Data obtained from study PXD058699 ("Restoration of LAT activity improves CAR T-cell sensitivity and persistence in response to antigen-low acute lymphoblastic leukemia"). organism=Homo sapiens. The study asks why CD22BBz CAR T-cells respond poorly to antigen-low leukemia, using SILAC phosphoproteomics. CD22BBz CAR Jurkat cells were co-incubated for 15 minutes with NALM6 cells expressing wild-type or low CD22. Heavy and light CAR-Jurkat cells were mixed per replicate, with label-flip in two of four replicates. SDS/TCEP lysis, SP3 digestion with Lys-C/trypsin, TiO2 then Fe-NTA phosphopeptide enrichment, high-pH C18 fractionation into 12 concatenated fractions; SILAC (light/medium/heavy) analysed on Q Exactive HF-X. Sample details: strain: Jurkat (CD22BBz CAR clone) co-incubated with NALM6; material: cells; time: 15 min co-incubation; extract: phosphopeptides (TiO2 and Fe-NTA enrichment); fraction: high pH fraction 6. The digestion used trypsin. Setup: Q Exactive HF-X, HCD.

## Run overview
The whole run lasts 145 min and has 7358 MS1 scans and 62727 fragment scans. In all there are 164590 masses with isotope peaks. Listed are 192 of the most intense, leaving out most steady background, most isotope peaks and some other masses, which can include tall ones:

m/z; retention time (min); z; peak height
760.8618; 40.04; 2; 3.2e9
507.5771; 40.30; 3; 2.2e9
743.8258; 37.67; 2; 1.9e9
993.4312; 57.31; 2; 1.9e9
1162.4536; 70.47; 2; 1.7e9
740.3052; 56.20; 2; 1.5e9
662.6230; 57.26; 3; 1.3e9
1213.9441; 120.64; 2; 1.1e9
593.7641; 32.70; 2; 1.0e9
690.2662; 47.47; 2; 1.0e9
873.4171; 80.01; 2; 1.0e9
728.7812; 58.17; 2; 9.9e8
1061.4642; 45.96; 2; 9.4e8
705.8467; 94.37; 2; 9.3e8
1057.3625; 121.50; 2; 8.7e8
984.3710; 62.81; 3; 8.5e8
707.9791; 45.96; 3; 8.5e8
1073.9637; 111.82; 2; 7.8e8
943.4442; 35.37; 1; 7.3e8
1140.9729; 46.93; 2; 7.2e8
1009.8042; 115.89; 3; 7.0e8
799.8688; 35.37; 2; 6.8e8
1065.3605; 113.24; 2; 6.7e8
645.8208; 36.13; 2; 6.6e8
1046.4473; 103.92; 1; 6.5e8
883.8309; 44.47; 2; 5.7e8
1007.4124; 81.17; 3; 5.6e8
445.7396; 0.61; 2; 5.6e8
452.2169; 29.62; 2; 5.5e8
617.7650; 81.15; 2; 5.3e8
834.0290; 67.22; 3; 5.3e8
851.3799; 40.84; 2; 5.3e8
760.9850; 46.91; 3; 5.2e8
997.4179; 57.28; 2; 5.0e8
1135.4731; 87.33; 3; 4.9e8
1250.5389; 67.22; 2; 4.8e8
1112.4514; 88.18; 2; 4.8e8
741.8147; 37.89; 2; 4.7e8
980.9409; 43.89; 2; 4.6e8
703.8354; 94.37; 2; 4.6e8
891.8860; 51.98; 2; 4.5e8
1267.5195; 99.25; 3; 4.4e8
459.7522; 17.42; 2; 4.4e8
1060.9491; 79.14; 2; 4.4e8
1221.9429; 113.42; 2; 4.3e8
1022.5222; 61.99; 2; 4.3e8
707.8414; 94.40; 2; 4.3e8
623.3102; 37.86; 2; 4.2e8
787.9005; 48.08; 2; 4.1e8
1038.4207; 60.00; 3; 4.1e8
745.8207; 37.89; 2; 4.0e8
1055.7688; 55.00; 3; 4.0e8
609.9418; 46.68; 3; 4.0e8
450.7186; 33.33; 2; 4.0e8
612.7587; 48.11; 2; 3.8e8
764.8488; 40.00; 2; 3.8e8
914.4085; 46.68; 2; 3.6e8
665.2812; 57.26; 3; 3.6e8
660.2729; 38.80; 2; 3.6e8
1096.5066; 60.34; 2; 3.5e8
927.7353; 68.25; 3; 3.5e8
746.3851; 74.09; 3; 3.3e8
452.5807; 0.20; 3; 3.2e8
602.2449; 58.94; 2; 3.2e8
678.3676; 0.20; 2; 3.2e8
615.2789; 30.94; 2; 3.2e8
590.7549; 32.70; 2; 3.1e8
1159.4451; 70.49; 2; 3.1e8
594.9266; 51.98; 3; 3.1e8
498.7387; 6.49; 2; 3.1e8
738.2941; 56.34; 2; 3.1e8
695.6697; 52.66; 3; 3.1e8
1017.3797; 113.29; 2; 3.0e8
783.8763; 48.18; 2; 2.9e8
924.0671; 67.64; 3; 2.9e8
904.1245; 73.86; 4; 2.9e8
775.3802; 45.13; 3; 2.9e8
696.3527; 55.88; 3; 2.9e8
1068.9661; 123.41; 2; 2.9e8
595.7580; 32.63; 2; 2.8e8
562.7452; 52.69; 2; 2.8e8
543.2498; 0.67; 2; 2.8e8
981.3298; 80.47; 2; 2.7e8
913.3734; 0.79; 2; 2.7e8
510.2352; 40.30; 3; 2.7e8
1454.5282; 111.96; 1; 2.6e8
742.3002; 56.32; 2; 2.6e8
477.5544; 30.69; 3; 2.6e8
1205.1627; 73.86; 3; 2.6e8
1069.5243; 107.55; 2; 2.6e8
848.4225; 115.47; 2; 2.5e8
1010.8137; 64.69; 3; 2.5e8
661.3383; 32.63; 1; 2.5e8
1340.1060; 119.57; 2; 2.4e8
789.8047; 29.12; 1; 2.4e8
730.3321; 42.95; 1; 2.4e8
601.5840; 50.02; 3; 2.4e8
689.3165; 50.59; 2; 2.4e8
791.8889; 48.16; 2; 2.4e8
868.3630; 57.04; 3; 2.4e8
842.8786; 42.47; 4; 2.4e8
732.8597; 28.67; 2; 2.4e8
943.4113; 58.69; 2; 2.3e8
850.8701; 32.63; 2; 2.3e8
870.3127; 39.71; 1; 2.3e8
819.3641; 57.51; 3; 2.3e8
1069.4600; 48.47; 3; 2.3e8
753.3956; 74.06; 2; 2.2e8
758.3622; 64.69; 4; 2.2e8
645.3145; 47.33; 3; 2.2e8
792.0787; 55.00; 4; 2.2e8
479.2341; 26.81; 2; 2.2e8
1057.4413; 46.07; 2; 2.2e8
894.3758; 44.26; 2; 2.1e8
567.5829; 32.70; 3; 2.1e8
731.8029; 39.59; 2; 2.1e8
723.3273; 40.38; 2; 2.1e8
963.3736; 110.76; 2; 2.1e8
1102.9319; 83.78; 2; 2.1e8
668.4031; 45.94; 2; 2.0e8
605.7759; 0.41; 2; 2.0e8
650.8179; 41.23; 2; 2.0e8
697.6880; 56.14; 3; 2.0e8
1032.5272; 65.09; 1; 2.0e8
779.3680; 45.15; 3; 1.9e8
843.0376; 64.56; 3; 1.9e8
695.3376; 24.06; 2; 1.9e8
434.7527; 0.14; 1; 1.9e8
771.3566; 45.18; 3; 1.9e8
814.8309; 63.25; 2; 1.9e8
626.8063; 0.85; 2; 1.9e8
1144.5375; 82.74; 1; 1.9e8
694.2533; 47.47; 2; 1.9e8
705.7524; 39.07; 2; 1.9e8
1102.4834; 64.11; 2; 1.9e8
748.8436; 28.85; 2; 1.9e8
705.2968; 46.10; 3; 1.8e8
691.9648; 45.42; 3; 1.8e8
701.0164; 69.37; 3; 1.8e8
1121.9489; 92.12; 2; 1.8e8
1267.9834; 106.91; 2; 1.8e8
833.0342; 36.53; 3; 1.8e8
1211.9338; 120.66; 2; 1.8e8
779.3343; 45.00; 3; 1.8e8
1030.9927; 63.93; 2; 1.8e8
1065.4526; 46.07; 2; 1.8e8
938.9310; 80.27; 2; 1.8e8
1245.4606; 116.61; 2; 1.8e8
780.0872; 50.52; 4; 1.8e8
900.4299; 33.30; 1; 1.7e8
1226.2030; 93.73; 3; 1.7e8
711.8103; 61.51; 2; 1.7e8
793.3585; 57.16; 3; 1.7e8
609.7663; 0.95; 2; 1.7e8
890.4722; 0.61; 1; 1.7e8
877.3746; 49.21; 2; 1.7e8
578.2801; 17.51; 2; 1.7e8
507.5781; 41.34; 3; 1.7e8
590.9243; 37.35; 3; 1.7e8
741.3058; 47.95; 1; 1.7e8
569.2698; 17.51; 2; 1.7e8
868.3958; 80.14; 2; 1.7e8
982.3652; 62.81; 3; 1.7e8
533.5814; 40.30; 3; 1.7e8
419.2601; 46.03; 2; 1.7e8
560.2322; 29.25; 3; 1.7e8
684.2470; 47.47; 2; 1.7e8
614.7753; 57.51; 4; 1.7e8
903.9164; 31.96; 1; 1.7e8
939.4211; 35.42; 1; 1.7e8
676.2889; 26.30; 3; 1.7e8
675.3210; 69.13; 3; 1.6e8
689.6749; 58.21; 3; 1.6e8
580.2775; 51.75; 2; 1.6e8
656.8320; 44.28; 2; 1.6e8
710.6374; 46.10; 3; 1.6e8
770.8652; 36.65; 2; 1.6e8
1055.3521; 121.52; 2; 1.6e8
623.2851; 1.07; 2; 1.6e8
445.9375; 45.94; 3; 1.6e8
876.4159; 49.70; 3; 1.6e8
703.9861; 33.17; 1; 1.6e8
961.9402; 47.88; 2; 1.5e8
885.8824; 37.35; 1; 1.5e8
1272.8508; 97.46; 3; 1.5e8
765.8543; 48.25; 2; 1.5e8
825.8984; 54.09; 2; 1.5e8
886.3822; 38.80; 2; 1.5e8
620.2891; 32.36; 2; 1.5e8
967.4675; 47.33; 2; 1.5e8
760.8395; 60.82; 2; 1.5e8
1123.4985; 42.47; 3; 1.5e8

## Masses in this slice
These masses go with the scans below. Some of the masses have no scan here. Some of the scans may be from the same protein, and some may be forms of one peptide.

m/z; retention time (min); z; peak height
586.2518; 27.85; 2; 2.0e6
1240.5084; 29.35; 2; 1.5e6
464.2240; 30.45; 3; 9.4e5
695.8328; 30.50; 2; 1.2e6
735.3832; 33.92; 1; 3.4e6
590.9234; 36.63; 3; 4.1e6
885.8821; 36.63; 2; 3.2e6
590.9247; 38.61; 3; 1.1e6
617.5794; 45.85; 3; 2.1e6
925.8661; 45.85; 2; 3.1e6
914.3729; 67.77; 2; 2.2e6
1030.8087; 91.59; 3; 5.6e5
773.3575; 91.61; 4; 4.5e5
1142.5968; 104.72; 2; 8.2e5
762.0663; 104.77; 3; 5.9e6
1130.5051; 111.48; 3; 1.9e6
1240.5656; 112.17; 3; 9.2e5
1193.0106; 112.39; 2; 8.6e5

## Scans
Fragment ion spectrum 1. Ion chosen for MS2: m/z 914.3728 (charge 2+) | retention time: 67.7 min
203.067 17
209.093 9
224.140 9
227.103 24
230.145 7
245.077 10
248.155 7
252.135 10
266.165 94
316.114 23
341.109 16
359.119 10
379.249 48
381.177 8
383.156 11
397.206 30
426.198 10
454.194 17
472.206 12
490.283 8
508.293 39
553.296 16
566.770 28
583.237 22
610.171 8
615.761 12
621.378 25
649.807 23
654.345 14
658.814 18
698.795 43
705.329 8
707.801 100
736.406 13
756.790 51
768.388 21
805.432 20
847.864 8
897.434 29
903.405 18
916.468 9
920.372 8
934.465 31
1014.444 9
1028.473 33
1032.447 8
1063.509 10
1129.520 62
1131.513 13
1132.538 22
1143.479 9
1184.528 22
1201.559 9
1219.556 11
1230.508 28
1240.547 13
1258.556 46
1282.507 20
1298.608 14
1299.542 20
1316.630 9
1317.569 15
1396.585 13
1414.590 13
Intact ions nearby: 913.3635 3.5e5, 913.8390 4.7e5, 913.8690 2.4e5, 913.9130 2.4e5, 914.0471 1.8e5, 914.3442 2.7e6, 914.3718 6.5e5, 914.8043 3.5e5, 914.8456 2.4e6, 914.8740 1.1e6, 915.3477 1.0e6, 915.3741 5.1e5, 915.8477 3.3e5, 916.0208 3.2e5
Suggested sequence: SDSS(ph)LETMENTGVMDK(+4) (60%) or SDS(ph)SLETMENTGVMDK(+4) (35%)
The peaks do not settle the modification site.
Explained peaks, taking the likeliest candidate: b2 (203.067), y2-H2O (248.155), y2 (266.165), b4-H3PO4 (359.119), y3 (397.206), b5-H3PO4 (472.206), y5 (553.296), y6 (654.345), y7 (768.388), y8 (897.434), y9 (1028.473), y10 (1129.520), y11-H2O (1240.547), y11 (1258.556)

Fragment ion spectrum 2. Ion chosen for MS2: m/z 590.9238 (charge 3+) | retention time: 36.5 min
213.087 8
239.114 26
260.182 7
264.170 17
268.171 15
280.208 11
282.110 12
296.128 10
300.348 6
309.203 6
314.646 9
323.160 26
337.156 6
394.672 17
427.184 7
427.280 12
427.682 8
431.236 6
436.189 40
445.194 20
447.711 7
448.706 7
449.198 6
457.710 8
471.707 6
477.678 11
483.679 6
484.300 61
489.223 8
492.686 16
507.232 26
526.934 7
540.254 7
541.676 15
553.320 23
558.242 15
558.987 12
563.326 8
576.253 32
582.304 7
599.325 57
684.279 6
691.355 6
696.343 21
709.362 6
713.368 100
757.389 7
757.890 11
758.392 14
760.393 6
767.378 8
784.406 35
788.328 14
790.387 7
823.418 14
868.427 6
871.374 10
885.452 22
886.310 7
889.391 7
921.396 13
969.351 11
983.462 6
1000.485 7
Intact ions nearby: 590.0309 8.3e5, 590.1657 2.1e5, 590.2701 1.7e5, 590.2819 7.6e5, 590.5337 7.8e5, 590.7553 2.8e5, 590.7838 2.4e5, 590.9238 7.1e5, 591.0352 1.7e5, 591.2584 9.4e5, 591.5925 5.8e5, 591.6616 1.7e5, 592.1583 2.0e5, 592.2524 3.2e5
Suggested sequence: HTGPNS(ph)PDTANDGFVR(+6) (99%)
Explained peaks: internal PD (213.087), b2 (239.114), y2 (280.208), b7-H3PO4 2+ (337.156), b8-H3PO4 2+ (394.672), y3 (427.280), b9-H3PO4 2+ (445.194), y4 (484.300), b5-H2O (489.223), b5 (507.232), b6-H3PO4 (576.253), y5-NH3 (582.304), y5 (599.325), y6-NH3 (696.343), y6 (713.368), y7-NH3 (767.378), y7 (784.406), b8-H3PO4 (788.328), y8-NH3 (868.427), y8 (885.452), b8 (886.310), b9-H2O (969.351), y9-NH3 (983.462), y9 (1000.485)

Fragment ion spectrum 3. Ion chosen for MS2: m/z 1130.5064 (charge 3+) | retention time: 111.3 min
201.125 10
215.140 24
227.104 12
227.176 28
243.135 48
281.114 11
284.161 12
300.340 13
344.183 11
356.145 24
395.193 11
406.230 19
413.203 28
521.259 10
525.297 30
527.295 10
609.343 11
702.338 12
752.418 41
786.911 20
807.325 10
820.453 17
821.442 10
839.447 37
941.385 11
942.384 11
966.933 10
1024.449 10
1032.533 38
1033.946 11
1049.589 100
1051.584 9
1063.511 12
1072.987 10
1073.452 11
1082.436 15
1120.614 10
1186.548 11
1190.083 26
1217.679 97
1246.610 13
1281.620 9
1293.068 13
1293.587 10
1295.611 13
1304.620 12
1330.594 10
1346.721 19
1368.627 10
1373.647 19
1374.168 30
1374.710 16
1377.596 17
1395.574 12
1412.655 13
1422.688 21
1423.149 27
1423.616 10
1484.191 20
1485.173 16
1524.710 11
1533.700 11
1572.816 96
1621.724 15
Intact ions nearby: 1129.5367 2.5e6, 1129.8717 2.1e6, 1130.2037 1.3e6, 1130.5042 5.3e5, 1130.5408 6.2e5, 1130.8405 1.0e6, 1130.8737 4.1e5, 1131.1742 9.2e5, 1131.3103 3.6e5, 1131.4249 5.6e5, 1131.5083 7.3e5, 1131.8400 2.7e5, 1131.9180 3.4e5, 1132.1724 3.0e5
Suggested sequence: LLGSSEDLS(ph)S(ph)DSESHLPEEPAPLSPQQAFR(+6) (15%) or LLGSSEDLS(ph)SDSES(ph)HLPEEPAPLSPQQAFR(+6) (15%) or LLGSSEDLS(ph)SDS(ph)ESHLPEEPAPLSPQQAFR(+6) (15%) or LLGSSEDLSS(ph)DSES(ph)HLPEEPAPLSPQQAFR(+6) (10%)
The peaks do not settle the modification site.
Explained peaks, taking the likeliest candidate: internal LS (201.125), internal PE (227.104), b2 (227.176), internal PEE (356.145), internal EPAP (395.193), y9 2+ (525.297), y11 2+ (609.343), b7 (702.338), y6 (752.418), y14 2+ (786.911), y7-H2O (821.442), y7 (839.447), y9 (1049.589), y10 (1120.614), y11 (1217.679), y23-H3PO4 2+ (1295.611), y12 (1346.721), y14 (1572.816)

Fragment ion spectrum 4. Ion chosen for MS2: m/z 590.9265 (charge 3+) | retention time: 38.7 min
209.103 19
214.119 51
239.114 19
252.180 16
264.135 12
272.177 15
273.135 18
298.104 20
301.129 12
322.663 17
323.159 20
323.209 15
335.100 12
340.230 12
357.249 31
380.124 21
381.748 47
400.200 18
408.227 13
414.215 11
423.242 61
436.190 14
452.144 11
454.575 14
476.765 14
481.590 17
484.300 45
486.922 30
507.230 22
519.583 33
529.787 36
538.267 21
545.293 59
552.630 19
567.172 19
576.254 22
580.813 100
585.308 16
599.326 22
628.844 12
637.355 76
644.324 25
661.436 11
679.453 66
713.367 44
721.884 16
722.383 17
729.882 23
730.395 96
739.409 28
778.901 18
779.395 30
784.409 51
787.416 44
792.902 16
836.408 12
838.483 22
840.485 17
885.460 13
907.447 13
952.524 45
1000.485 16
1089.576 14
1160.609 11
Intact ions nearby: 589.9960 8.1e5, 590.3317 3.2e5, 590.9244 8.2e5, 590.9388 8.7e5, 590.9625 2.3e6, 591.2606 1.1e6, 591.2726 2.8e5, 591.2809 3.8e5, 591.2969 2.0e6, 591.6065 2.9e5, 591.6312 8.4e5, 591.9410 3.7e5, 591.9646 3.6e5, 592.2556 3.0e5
The same precursor as scan 2, but 2 min later. Recurring here: scan 2's b2, b5, y4, y5, y6, y7, y8 and y9.
Suggested sequence: HTGPNS(ph)PDTANDGFVR(+6) (90%)
Explained peaks: b2 (239.114), y4 (484.300), b5 (507.230), b6-H3PO4 (576.254), y5 (599.326), y6 (713.367), y7 (784.409), y8 (885.460), y9 (1000.485)

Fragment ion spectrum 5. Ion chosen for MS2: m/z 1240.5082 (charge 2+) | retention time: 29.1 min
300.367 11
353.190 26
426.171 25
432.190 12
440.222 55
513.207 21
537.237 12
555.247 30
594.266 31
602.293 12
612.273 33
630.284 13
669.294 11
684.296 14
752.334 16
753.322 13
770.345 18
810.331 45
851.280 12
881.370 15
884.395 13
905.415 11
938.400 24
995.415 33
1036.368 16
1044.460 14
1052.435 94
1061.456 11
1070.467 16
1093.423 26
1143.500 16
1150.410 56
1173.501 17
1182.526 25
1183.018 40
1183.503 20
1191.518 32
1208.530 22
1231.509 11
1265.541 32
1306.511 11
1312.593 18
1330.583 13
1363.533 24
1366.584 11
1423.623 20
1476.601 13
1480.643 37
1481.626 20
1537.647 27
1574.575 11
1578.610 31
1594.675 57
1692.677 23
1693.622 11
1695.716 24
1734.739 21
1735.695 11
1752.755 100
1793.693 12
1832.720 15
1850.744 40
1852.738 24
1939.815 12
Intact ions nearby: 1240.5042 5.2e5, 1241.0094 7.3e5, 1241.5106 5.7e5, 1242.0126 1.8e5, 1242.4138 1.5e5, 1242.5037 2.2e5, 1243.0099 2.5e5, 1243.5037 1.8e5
Suggested sequence: GGGAGGSSVGTGGGGTGGVGGGAGS(ph)EDSGDR(+6) (99%)
Explained peaks: y3 (353.190), b7-H2O (426.171), y4 (440.222), b8-H2O (513.207), y5-H2O (537.237), y5 (555.247), a9 (602.293), b9-H2O (612.273), b9 (630.284), b10-H2O (669.294), y6 (684.296), y7-H3PO4 (753.322), b11-H2O (770.345), y8-H3PO4 (810.331), y7 (851.280), y9-H3PO4 (881.370), b13-H2O (884.395), y10-H3PO4 (938.400), y11-H3PO4 (995.415), y10 (1036.368), y12-H3PO4 (1052.435), y27-H3PO4 2+ (1070.467), y12 (1150.410), y29 2+ (1183.503), prec-H3PO4 2+ (1191.518), y14-H3PO4 (1208.530), b18 (1231.509), y15-H3PO4 (1265.541), y14 (1306.511), b19-H2O (1312.593), b19 (1330.583), y15 (1363.533), y16-H3PO4 (1366.584), y17-H3PO4 (1423.623), y18-H3PO4 (1480.643), y19-H3PO4 (1537.647), y18 (1578.610), y20-H3PO4 (1594.675), y20 (1692.677), y21-H3PO4 (1695.716), y22-H3PO4 (1752.755), y21 (1793.693), y22-H2O (1832.720), y22 (1850.744)

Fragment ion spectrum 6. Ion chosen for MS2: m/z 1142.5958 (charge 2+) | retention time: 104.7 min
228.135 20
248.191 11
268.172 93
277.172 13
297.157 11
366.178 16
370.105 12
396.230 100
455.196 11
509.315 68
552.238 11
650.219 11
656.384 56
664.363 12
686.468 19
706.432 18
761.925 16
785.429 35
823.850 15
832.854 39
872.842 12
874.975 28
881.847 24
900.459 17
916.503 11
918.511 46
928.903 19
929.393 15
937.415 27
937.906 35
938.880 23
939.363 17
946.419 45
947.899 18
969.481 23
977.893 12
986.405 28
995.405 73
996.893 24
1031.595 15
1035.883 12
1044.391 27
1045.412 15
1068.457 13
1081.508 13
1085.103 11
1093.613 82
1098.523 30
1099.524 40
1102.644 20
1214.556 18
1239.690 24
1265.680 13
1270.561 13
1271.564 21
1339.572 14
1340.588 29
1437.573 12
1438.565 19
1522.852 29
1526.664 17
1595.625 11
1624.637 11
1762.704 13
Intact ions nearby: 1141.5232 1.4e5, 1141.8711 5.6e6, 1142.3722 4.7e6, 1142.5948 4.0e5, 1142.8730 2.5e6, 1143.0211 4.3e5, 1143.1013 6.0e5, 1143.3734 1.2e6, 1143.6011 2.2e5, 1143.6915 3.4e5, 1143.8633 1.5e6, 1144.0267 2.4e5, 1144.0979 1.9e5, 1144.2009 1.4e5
Suggested sequence: LLAGT(ph)PEPSVHALPDALNNLR(+6) (90%)
Explained peaks: b7-H3PO4 (664.363), y6 (706.432), y14 2+ (761.925), y16 2+ (874.975), y8 (918.511), y9 (1031.595), prec-H3PO4 2+ (1093.613), y11 (1239.690), y14 (1522.852)

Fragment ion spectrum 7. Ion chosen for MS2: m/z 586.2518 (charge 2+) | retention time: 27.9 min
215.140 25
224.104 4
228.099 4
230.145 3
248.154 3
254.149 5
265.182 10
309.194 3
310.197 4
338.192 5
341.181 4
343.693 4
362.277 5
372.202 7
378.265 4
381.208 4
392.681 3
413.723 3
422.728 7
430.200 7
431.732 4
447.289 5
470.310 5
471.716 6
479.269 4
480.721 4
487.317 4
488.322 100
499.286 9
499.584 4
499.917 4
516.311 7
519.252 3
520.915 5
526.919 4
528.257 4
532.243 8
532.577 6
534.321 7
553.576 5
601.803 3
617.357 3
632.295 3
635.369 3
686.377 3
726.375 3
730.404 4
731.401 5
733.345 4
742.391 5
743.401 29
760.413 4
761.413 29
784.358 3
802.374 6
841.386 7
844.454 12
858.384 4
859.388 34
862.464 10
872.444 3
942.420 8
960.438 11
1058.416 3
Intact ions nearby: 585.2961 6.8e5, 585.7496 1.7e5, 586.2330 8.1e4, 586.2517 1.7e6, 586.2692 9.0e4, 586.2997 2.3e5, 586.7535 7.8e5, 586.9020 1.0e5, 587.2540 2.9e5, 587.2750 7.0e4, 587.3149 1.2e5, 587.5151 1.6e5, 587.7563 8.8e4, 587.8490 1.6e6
Suggested sequence: LTGS(ph)TSS(ph)LNK(+4) (75%) or LTGS(ph)TS(ph)SLNK(+4) (20%)
The peaks do not settle the modification site.
Explained peaks, taking the likeliest candidate: b2 (215.140), y2-NH3 (248.154), b3-H2O (254.149), y2 (265.182), b4-H3PO4 (341.181), y3 (378.265), y8-H3PO4 2+ (430.200), y4-H3PO4 (447.289), y9-H3PO4 2+ (480.721), y5-H3PO4 (534.321), y5 (632.295), y6-H3PO4 (635.369), y6 (733.345), y7-H3PO4 (802.374), y8-H3PO4 (859.388), y9-H3PO4 (960.438), y9 (1058.416)

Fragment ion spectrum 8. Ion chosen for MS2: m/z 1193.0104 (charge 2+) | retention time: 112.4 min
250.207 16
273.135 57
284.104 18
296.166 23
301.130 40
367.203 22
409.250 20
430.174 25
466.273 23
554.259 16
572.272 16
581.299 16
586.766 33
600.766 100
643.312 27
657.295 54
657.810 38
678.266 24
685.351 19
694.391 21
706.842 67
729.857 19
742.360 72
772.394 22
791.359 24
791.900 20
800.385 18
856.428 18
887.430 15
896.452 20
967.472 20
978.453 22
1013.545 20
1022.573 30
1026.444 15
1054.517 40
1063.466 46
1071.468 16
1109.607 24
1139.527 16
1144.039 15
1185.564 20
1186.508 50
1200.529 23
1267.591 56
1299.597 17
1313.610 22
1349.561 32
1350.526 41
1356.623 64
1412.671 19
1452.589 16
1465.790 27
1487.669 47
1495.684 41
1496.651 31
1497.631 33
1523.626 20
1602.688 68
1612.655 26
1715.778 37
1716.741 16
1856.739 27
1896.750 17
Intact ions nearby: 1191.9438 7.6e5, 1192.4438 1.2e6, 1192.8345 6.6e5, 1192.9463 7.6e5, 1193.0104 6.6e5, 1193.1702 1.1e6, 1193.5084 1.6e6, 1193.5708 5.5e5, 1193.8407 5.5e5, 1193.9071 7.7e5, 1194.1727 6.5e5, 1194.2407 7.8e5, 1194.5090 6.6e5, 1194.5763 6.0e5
Suggested sequence: S(ph)QSSSLLDMGNMSASDLDVADR(+6) (80%) or SQS(ph)SSLLDMGNMSASDLDVADR(+6) (10%) or SQSS(ph)SLLDMGNMSASDLDVADR(+6) (5%)
The peaks do not settle the modification site.
Explained peaks, taking the likeliest candidate: y2 (296.166), y3 (367.203), y4 (466.273), b6-H3PO4 (572.272), y5 (581.299), b7-H3PO4 (685.351), y6 (694.391), b8-H3PO4 (800.385), y8 (896.452), y9 (967.472), y10 (1054.517), prec-H3PO4 2+ (1144.039), y11 (1185.564), y12 (1299.597), y13 (1356.623), y14 (1487.669), y15 (1602.688), y16 (1715.778)

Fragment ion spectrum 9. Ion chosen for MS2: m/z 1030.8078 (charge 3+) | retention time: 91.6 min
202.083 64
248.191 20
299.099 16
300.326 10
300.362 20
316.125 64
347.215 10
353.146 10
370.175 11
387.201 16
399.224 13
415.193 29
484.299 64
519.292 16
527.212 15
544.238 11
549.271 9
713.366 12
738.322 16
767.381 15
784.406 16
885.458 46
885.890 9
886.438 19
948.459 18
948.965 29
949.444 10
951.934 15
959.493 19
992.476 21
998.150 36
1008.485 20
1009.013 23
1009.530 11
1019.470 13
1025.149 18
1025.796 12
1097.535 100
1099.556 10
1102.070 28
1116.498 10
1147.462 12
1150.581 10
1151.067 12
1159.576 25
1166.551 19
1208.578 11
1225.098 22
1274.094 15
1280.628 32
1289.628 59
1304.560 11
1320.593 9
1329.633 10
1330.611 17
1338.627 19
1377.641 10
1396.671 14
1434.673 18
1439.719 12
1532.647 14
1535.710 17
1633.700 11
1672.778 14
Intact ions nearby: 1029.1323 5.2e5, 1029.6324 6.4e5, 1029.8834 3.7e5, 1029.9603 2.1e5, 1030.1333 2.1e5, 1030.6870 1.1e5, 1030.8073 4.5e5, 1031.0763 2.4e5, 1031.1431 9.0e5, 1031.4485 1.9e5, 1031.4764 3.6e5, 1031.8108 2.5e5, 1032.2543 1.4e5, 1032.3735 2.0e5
Against scan 4, this peptide measures about 1319.64 Da heavier. Shared peaks include that scan's y4, y6, y7 and y8.
Suggested sequence: SNNVEMDWVLK(+4)HTGPNS(ph)PDTANDGFVR(+6) (99%)
Explained peaks: b2 (202.083), b3-NH3 (299.099), b3 (316.125), internal TGPN (370.175), a4 (387.201), b4 (415.193), y4 (484.299), b5-NH3 (527.212), b5 (544.238), y10 2+ (549.271), y6 (713.366), y13 2+ (738.322), y7-NH3 (767.381), y7 (784.406), y8 (885.458), y16 2+ (885.890), b17-H3PO4 2+ (948.459), b17-H3PO4 2+ M+1 (948.965), y17 2+ (951.934), y18-H3PO4 2+ (959.493), prec-H3PO4 3+ (998.150), y18 2+ (1008.485), prec-NH3 3+ (1025.149), y10 (1097.535), y20-H3PO4 2+ (1102.070), y20 2+ (1151.067), y21-H3PO4 2+ (1159.576), y11-H3PO4 (1166.551), y21 2+ (1208.578), y22-H3PO4 2+ (1225.098), y22 2+ (1274.094), y23-H3PO4 2+ (1289.628), y23 2+ (1338.627), y13-H3PO4 (1377.641), y14-H3PO4 (1434.673), b12-H2O (1439.719), y14 (1532.647), y15-H3PO4 (1535.710), y15 (1633.700), y16-H3PO4 (1672.778)

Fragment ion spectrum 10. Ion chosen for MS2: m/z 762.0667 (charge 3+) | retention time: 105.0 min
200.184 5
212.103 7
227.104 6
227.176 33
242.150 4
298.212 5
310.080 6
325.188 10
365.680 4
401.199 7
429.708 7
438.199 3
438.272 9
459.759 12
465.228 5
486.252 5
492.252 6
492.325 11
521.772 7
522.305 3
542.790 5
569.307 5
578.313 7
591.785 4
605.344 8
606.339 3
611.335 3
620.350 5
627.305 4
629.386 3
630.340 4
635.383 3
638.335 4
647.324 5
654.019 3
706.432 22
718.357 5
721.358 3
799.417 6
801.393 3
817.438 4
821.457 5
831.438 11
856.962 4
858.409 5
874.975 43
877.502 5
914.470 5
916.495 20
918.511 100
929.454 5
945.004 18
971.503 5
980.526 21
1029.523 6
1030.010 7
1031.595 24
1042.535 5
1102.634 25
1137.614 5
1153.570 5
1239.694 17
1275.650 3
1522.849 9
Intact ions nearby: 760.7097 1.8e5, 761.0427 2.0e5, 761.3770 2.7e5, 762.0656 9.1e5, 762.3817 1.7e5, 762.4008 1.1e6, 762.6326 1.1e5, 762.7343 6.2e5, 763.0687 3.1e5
The same neutral mass as scan 6, at another charge and at about the same time. The peaks in common include that scan's y6, y8, y9, y11, y14 and y16 2+.
Suggested sequence: LLAGT(ph)PEPSVHALPDALNNLR(+6) (99%)
Explained peaks: internal PE (227.104), b2 (227.176), internal LAG (242.150), b3 (298.212), internal AGT(ph) (310.080), b5-H3PO4 (438.272), y8 2+ (459.759), y4 (522.305), b11-H3PO4 2+ (542.790), b12-H3PO4 2+ (578.313), b11 2+ (591.785), internal PSVHAL (605.344), y11 2+ (620.350), b12 2+ (627.305), y6 (706.432), y15-H2O 2+ (817.438), y7 (821.457), y16 2+ (874.975), y17-H3PO4 2+ (916.495), y8 (918.511), y18-H3PO4 2+ (945.004), y19-H3PO4 2+ (980.526), y9 (1031.595), y10 (1102.634), y11 (1239.694), y14 (1522.849)

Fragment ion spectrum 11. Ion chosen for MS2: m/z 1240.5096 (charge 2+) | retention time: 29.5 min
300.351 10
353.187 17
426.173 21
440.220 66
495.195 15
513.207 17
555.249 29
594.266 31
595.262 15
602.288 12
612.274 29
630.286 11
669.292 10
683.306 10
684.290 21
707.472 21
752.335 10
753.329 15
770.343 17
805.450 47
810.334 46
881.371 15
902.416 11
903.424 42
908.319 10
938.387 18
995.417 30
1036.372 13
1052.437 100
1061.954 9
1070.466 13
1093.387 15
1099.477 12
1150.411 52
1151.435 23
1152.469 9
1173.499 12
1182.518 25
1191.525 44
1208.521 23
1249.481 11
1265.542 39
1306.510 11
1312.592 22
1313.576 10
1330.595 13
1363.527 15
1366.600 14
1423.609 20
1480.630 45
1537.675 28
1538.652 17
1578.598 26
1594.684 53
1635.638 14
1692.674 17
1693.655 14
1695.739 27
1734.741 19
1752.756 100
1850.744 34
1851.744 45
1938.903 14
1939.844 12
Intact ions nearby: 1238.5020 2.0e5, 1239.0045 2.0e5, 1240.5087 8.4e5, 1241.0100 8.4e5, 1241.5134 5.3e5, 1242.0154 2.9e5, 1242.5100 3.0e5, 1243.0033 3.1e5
Same precursor as scan 5 and at about the same time. Recurring here: that scan's y6, y10, y12, y14, y15, y18, y20 and y22.
Suggested sequence: GGGAGGSSVGTGGGGTGGVGGGAGS(ph)EDSGDR(+6) (99%)
Explained peaks: y3 (353.187), b7-H2O (426.173), y4 (440.220), b8-H2O (513.207), y5 (555.249), a9 (602.288), b9-H2O (612.274), b9 (630.286), b10-H2O (669.292), y6 (684.290), b11-H2O (770.343), y8-H3PO4 (810.334), y9-H3PO4 (881.371), y8 (908.319), y10-H3PO4 (938.387), y11-H3PO4 (995.417), y10 (1036.372), y12-H3PO4 (1052.437), y27-H3PO4 2+ (1070.466), y11 (1093.387), b16-H2O (1099.477), y12 (1150.411), prec-H3PO4 2+ (1191.525), y14-H3PO4 (1208.521), y13 (1249.481), y15-H3PO4 (1265.542), y14 (1306.510), b19-H2O (1312.592), b19 (1330.595), y15 (1363.527), y16-H3PO4 (1366.600), y17-H3PO4 (1423.609), y18-H3PO4 (1480.630), y19-H3PO4 (1537.675), y18 (1578.598), y20-H3PO4 (1594.684), y19 (1635.638), y20 (1692.674), y21-H3PO4 (1695.739), y22-H3PO4 (1752.756), y22 (1850.744), y22 M+1 (1851.744)

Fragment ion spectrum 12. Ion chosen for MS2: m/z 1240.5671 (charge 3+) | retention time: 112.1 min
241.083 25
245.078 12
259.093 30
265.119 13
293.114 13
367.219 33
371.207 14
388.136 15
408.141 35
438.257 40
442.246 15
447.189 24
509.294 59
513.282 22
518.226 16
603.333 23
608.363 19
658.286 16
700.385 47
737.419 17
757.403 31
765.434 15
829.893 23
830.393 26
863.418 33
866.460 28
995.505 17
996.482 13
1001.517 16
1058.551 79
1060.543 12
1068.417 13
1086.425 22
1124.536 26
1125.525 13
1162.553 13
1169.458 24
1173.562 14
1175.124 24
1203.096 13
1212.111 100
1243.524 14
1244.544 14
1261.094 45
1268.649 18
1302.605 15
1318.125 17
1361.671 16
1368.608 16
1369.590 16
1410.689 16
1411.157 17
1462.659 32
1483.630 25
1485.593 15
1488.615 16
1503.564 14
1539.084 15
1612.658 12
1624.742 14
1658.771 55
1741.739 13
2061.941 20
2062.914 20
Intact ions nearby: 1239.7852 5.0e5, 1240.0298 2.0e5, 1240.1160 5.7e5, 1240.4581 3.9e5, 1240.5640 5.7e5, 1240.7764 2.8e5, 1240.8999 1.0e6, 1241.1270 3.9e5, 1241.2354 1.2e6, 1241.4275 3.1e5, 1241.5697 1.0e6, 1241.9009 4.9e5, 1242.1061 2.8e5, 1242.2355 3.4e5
Suggested sequence: YEDYSELGELPPR(+6)S(ph)PLEPVC(cam)EDGPFGPPPEEK(+4) (90%)
Explained peaks: internal EE-H2O (241.083), internal ED (245.078), internal EE (259.093), a2 (265.119), b2 (293.114), b3 (408.141), y5 (603.333), y6 (700.385), y7 (757.403), y15 2+ (829.893), y15 2+ M+1 (830.393), y9 (1001.517), y10 (1058.551), b9-H2O (1068.417), b9 (1086.425), y11 (1173.562), y22-H3PO4 2+ (1212.111), y22 2+ (1261.094), y23-H3PO4 2+ (1268.649), y12 (1302.605), y25-H3PO4 2+ (1361.671), y25 2+ (1410.689), y13 (1462.659), b14-H3PO4 (1624.742), y15 (1658.771), b17 (2061.941)

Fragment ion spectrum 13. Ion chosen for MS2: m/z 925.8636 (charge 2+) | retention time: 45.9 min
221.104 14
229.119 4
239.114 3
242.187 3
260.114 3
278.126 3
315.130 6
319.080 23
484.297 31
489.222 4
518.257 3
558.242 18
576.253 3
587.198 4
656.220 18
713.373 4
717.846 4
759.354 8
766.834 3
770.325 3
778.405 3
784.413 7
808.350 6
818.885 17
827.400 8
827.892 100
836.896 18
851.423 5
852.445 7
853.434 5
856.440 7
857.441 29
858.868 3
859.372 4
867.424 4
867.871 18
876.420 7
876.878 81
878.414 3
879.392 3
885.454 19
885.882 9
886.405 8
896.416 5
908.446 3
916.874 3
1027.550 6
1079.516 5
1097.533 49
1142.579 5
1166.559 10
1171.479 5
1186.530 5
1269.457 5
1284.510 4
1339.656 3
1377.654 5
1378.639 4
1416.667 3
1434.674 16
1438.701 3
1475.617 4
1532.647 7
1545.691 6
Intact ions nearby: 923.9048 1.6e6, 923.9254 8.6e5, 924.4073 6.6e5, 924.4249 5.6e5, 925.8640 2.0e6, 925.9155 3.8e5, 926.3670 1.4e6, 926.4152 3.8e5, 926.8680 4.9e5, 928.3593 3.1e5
Against scan 4, this peptide measures about 79.95 Da heavier. Shared peaks include scan 4's y4, y6, y7 and y8. Moved by the same mass: that scan's b5 to 587.198.
Suggested sequence: HT(ph)GPNS(ph)PDTANDGFVR(+6) (99%)
Explained peaks: b2-H3PO4 (221.104), b3-H3PO4 (278.126), b2 (319.080), y4 (484.297), b5-H3PO4 (489.222), b5 (587.198), b6-H3PO4 (656.220), y6 (713.373), y14-H3PO4 2+ (717.846), y14 2+ (766.834), y7 (784.413), y15-H3PO4 2+ (808.350), prec-H3PO4 2+ (876.878), y8 (885.454), y10-H2O (1079.516), y10 (1097.533), y11-H3PO4 (1166.559), b12-H3PO4 (1269.457), y13-H3PO4 (1377.654), y14-H3PO4 (1434.674), y13 (1475.617), y14 (1532.647)

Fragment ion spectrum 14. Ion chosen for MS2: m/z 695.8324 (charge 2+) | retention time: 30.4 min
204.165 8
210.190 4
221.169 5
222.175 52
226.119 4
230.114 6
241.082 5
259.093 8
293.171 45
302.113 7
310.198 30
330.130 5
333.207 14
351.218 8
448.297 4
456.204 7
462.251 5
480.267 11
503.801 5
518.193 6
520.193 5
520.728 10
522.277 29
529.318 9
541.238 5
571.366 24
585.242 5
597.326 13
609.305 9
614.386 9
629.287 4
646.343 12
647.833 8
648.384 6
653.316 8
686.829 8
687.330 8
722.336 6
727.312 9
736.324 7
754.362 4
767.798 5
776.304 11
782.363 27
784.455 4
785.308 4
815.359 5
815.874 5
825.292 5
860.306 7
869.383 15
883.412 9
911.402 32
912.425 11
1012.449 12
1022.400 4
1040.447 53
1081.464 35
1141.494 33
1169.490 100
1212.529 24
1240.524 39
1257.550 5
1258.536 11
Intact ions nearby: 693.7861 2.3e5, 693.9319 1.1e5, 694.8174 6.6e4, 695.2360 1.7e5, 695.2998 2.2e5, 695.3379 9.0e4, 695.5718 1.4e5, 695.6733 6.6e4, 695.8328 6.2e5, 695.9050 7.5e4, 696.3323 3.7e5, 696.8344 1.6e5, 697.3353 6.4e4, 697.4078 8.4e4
Suggested sequence: FR(+6)PDMEEEEAK(+4) (99%)
Explained peaks: y2-H2O (204.165), y2 (222.175), internal EE-H2O (241.082), internal EE (259.093), b2-NH3 (293.171), b2 (310.198), internal EEA (330.130), y3-H2O (333.207), y3 (351.218), b7 2+ (456.204), y4-H2O (462.251), y4 (480.267), b8 2+ (520.728), b4 (522.277), y9 2+ (541.238), b9 2+ (585.242), y5 (609.305), b5 (653.316), prec-H2O 2+ (686.829), prec-H2O 2+ M+1 (687.330), a6 (754.362), b6 (782.363), y7 (869.383), a7 (883.412), b7 (911.402), a8 (1012.449), b8 (1040.447), y9 (1081.464), a9 (1141.494), b9 (1169.490), a10 (1212.529), b10 (1240.524)

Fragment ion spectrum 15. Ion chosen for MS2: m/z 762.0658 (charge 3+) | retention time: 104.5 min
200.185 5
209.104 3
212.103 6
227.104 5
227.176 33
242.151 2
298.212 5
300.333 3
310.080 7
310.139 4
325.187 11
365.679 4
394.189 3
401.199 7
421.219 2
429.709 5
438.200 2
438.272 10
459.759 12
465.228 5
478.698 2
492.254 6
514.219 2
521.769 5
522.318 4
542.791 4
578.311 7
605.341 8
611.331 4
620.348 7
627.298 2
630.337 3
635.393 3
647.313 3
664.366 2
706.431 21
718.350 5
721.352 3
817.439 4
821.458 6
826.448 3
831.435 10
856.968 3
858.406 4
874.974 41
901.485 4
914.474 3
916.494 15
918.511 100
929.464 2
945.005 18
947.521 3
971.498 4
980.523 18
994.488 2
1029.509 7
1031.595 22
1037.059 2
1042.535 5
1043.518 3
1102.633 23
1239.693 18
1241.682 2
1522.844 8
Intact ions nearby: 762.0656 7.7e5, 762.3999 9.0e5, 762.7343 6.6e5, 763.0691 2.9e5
Same neutral mass as scan 6, in a different charge state and at about the same time. The peaks in common include scan 6's y6, y8, y9, y11, y14 and y16 2+.
Suggested sequence: LLAGT(ph)PEPSVHALPDALNNLR(+6) (99%)
Explained peaks: internal HA (209.104), internal PE (227.104), b2 (227.176), internal LAG (242.151), b3 (298.212), internal AGT(ph) (310.080), internal PSVH (421.219), b5-H3PO4 (438.272), y8 2+ (459.759), internal PSVHA (492.254), b11-H3PO4 2+ (542.791), b12-H3PO4 2+ (578.311), internal PSVHAL (605.341), y11 2+ (620.348), b12 2+ (627.298), y5 (635.393), internal PEPSVH (647.313), b7-H3PO4 (664.366), y6 (706.431), y15-H2O 2+ (817.439), y7 (821.458), y15 2+ (826.448), y16 2+ (874.974), y8-NH3 (901.485), y17-H3PO4 2+ (916.494), y8 (918.511), y18-H3PO4 2+ (945.005), b10-H3PO4 (947.521), y19-H3PO4 2+ (980.523), y19 2+ (1029.509), y9 (1031.595), y20-H3PO4 2+ (1037.059), b20-H2O 2+ (1043.518), y10 (1102.633), y11 (1239.693), y14 (1522.844)

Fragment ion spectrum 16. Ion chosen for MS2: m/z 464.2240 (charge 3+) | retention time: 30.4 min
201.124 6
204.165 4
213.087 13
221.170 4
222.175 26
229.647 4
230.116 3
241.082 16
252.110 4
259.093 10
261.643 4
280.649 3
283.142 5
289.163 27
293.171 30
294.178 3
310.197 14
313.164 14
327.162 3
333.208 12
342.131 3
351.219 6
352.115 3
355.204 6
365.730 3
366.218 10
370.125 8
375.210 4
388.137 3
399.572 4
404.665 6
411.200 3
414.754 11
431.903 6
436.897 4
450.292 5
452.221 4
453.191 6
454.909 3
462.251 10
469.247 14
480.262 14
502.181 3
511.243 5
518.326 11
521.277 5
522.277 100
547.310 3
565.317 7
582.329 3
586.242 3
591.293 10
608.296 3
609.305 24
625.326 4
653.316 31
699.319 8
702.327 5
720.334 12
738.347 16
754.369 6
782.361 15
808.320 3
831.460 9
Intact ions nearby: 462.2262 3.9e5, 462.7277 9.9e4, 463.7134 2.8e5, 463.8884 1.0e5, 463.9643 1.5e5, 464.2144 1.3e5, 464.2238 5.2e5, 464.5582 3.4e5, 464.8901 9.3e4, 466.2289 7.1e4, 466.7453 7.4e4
The same neutral mass as scan 14, in a different charge state and at about the same time. Recurring here: that scan's b2, b4, b5, b6, y2, y3, y4 and y5.
Suggested sequence: FR(+6)PDMEEEEAK(+4) (99%)
Explained peaks: y2-H2O (204.165), internal PD (213.087), y2 (222.175), internal EE-H2O (241.082), internal EE (259.093), b4 2+ (261.643), b2-NH3 (293.171), b2 (310.197), b5 2+ (327.162), y3-H2O (333.208), y3 (351.219), internal EEE-H2O (370.125), internal R(+6)PD (375.210), internal EEE (388.137), y4-H2O (462.251), y4 (480.262), b4 (522.277), y5-H2O (591.293), y5 (609.305), a5 (625.326), b5 (653.316), y6-H2O (720.334), y6 (738.347), a6 (754.369), b6 (782.361)

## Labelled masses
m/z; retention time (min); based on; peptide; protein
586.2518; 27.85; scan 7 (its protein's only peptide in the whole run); LTGS(ph)TSS(ph)LNK(+4) (site uncertain); EXOC1 (rests on one peptide)
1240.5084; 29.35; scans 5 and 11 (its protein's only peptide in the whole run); GGGAGGSSVGTGGGGTGGVGGGAGS(ph)EDSGDR(+6); RING1 (rests on one peptide)
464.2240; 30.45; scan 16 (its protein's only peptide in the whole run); FR(+6)PDMEEEEAK(+4); PSMB7 (rests on one peptide)
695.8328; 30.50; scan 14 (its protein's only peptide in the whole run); FR(+6)PDMEEEEAK(+4); PSMB7 (rests on one peptide)
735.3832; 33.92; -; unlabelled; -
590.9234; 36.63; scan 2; HTGPNS(ph)PDTANDGFVR(+6); HNRNPH1 (or a close relative)
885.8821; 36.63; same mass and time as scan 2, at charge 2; HTGPNS(ph)PDTANDGFVR(+6); HNRNPH1 (or a close relative)
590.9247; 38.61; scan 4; HTGPNS(ph)PDTANDGFVR(+6); HNRNPH1 (or a close relative)
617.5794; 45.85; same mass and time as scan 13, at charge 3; HT(ph)GPNS(ph)PDTANDGFVR(+6); HNRNPH1 (or a close relative)
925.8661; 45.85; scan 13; HT(ph)GPNS(ph)PDTANDGFVR(+6); HNRNPH1 (or a close relative)
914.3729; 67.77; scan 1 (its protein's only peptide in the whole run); SDSS(ph)LETMENTGVMDK(+4) (site uncertain); INPP5F (rests on one peptide)
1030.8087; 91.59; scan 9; SNNVEMDWVLK(+4)HTGPNS(ph)PDTANDGFVR(+6); HNRNPH1
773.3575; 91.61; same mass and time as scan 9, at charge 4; SNNVEMDWVLK(+4)HTGPNS(ph)PDTANDGFVR(+6); HNRNPH1
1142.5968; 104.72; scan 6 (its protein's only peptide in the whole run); LLAGT(ph)PEPSVHALPDALNNLR(+6); DLL3 (rests on one peptide)
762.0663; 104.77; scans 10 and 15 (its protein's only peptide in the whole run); LLAGT(ph)PEPSVHALPDALNNLR(+6); DLL3 (rests on one peptide)
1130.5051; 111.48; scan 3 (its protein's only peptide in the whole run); LLGSSEDLS(ph)S(ph)DSESHLPEEPAPLSPQQAFR(+6) (only a guess); TBC1D1, if the peptide is right (rests on one peptide)
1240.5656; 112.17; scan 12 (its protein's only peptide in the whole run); YEDYSELGELPPR(+6)S(ph)PLEPVC(cam)EDGPFGPPPEEK(+4); TBC1D1 (rests on one peptide)
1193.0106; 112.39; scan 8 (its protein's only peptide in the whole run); S(ph)QSSSLLDMGNMSASDLDVADR(+6) (site uncertain); EXOC1 (rests on one peptide)

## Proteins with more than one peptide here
- Scans 2, 4, 9 and 13: 2 peptides of Heterogeneous nuclear ribonucleoprotein H (HNRNPH1, P31943). These scans cover residues 88-114 of its 449 residues. 1 of the peptides could also come from a close relative.
- Scans 7 and 8: 2 peptides of Exocyst complex component 1 (EXOC1, Q9NV70). These scans cover residues 467-476 and 487-508 of its 894 residues.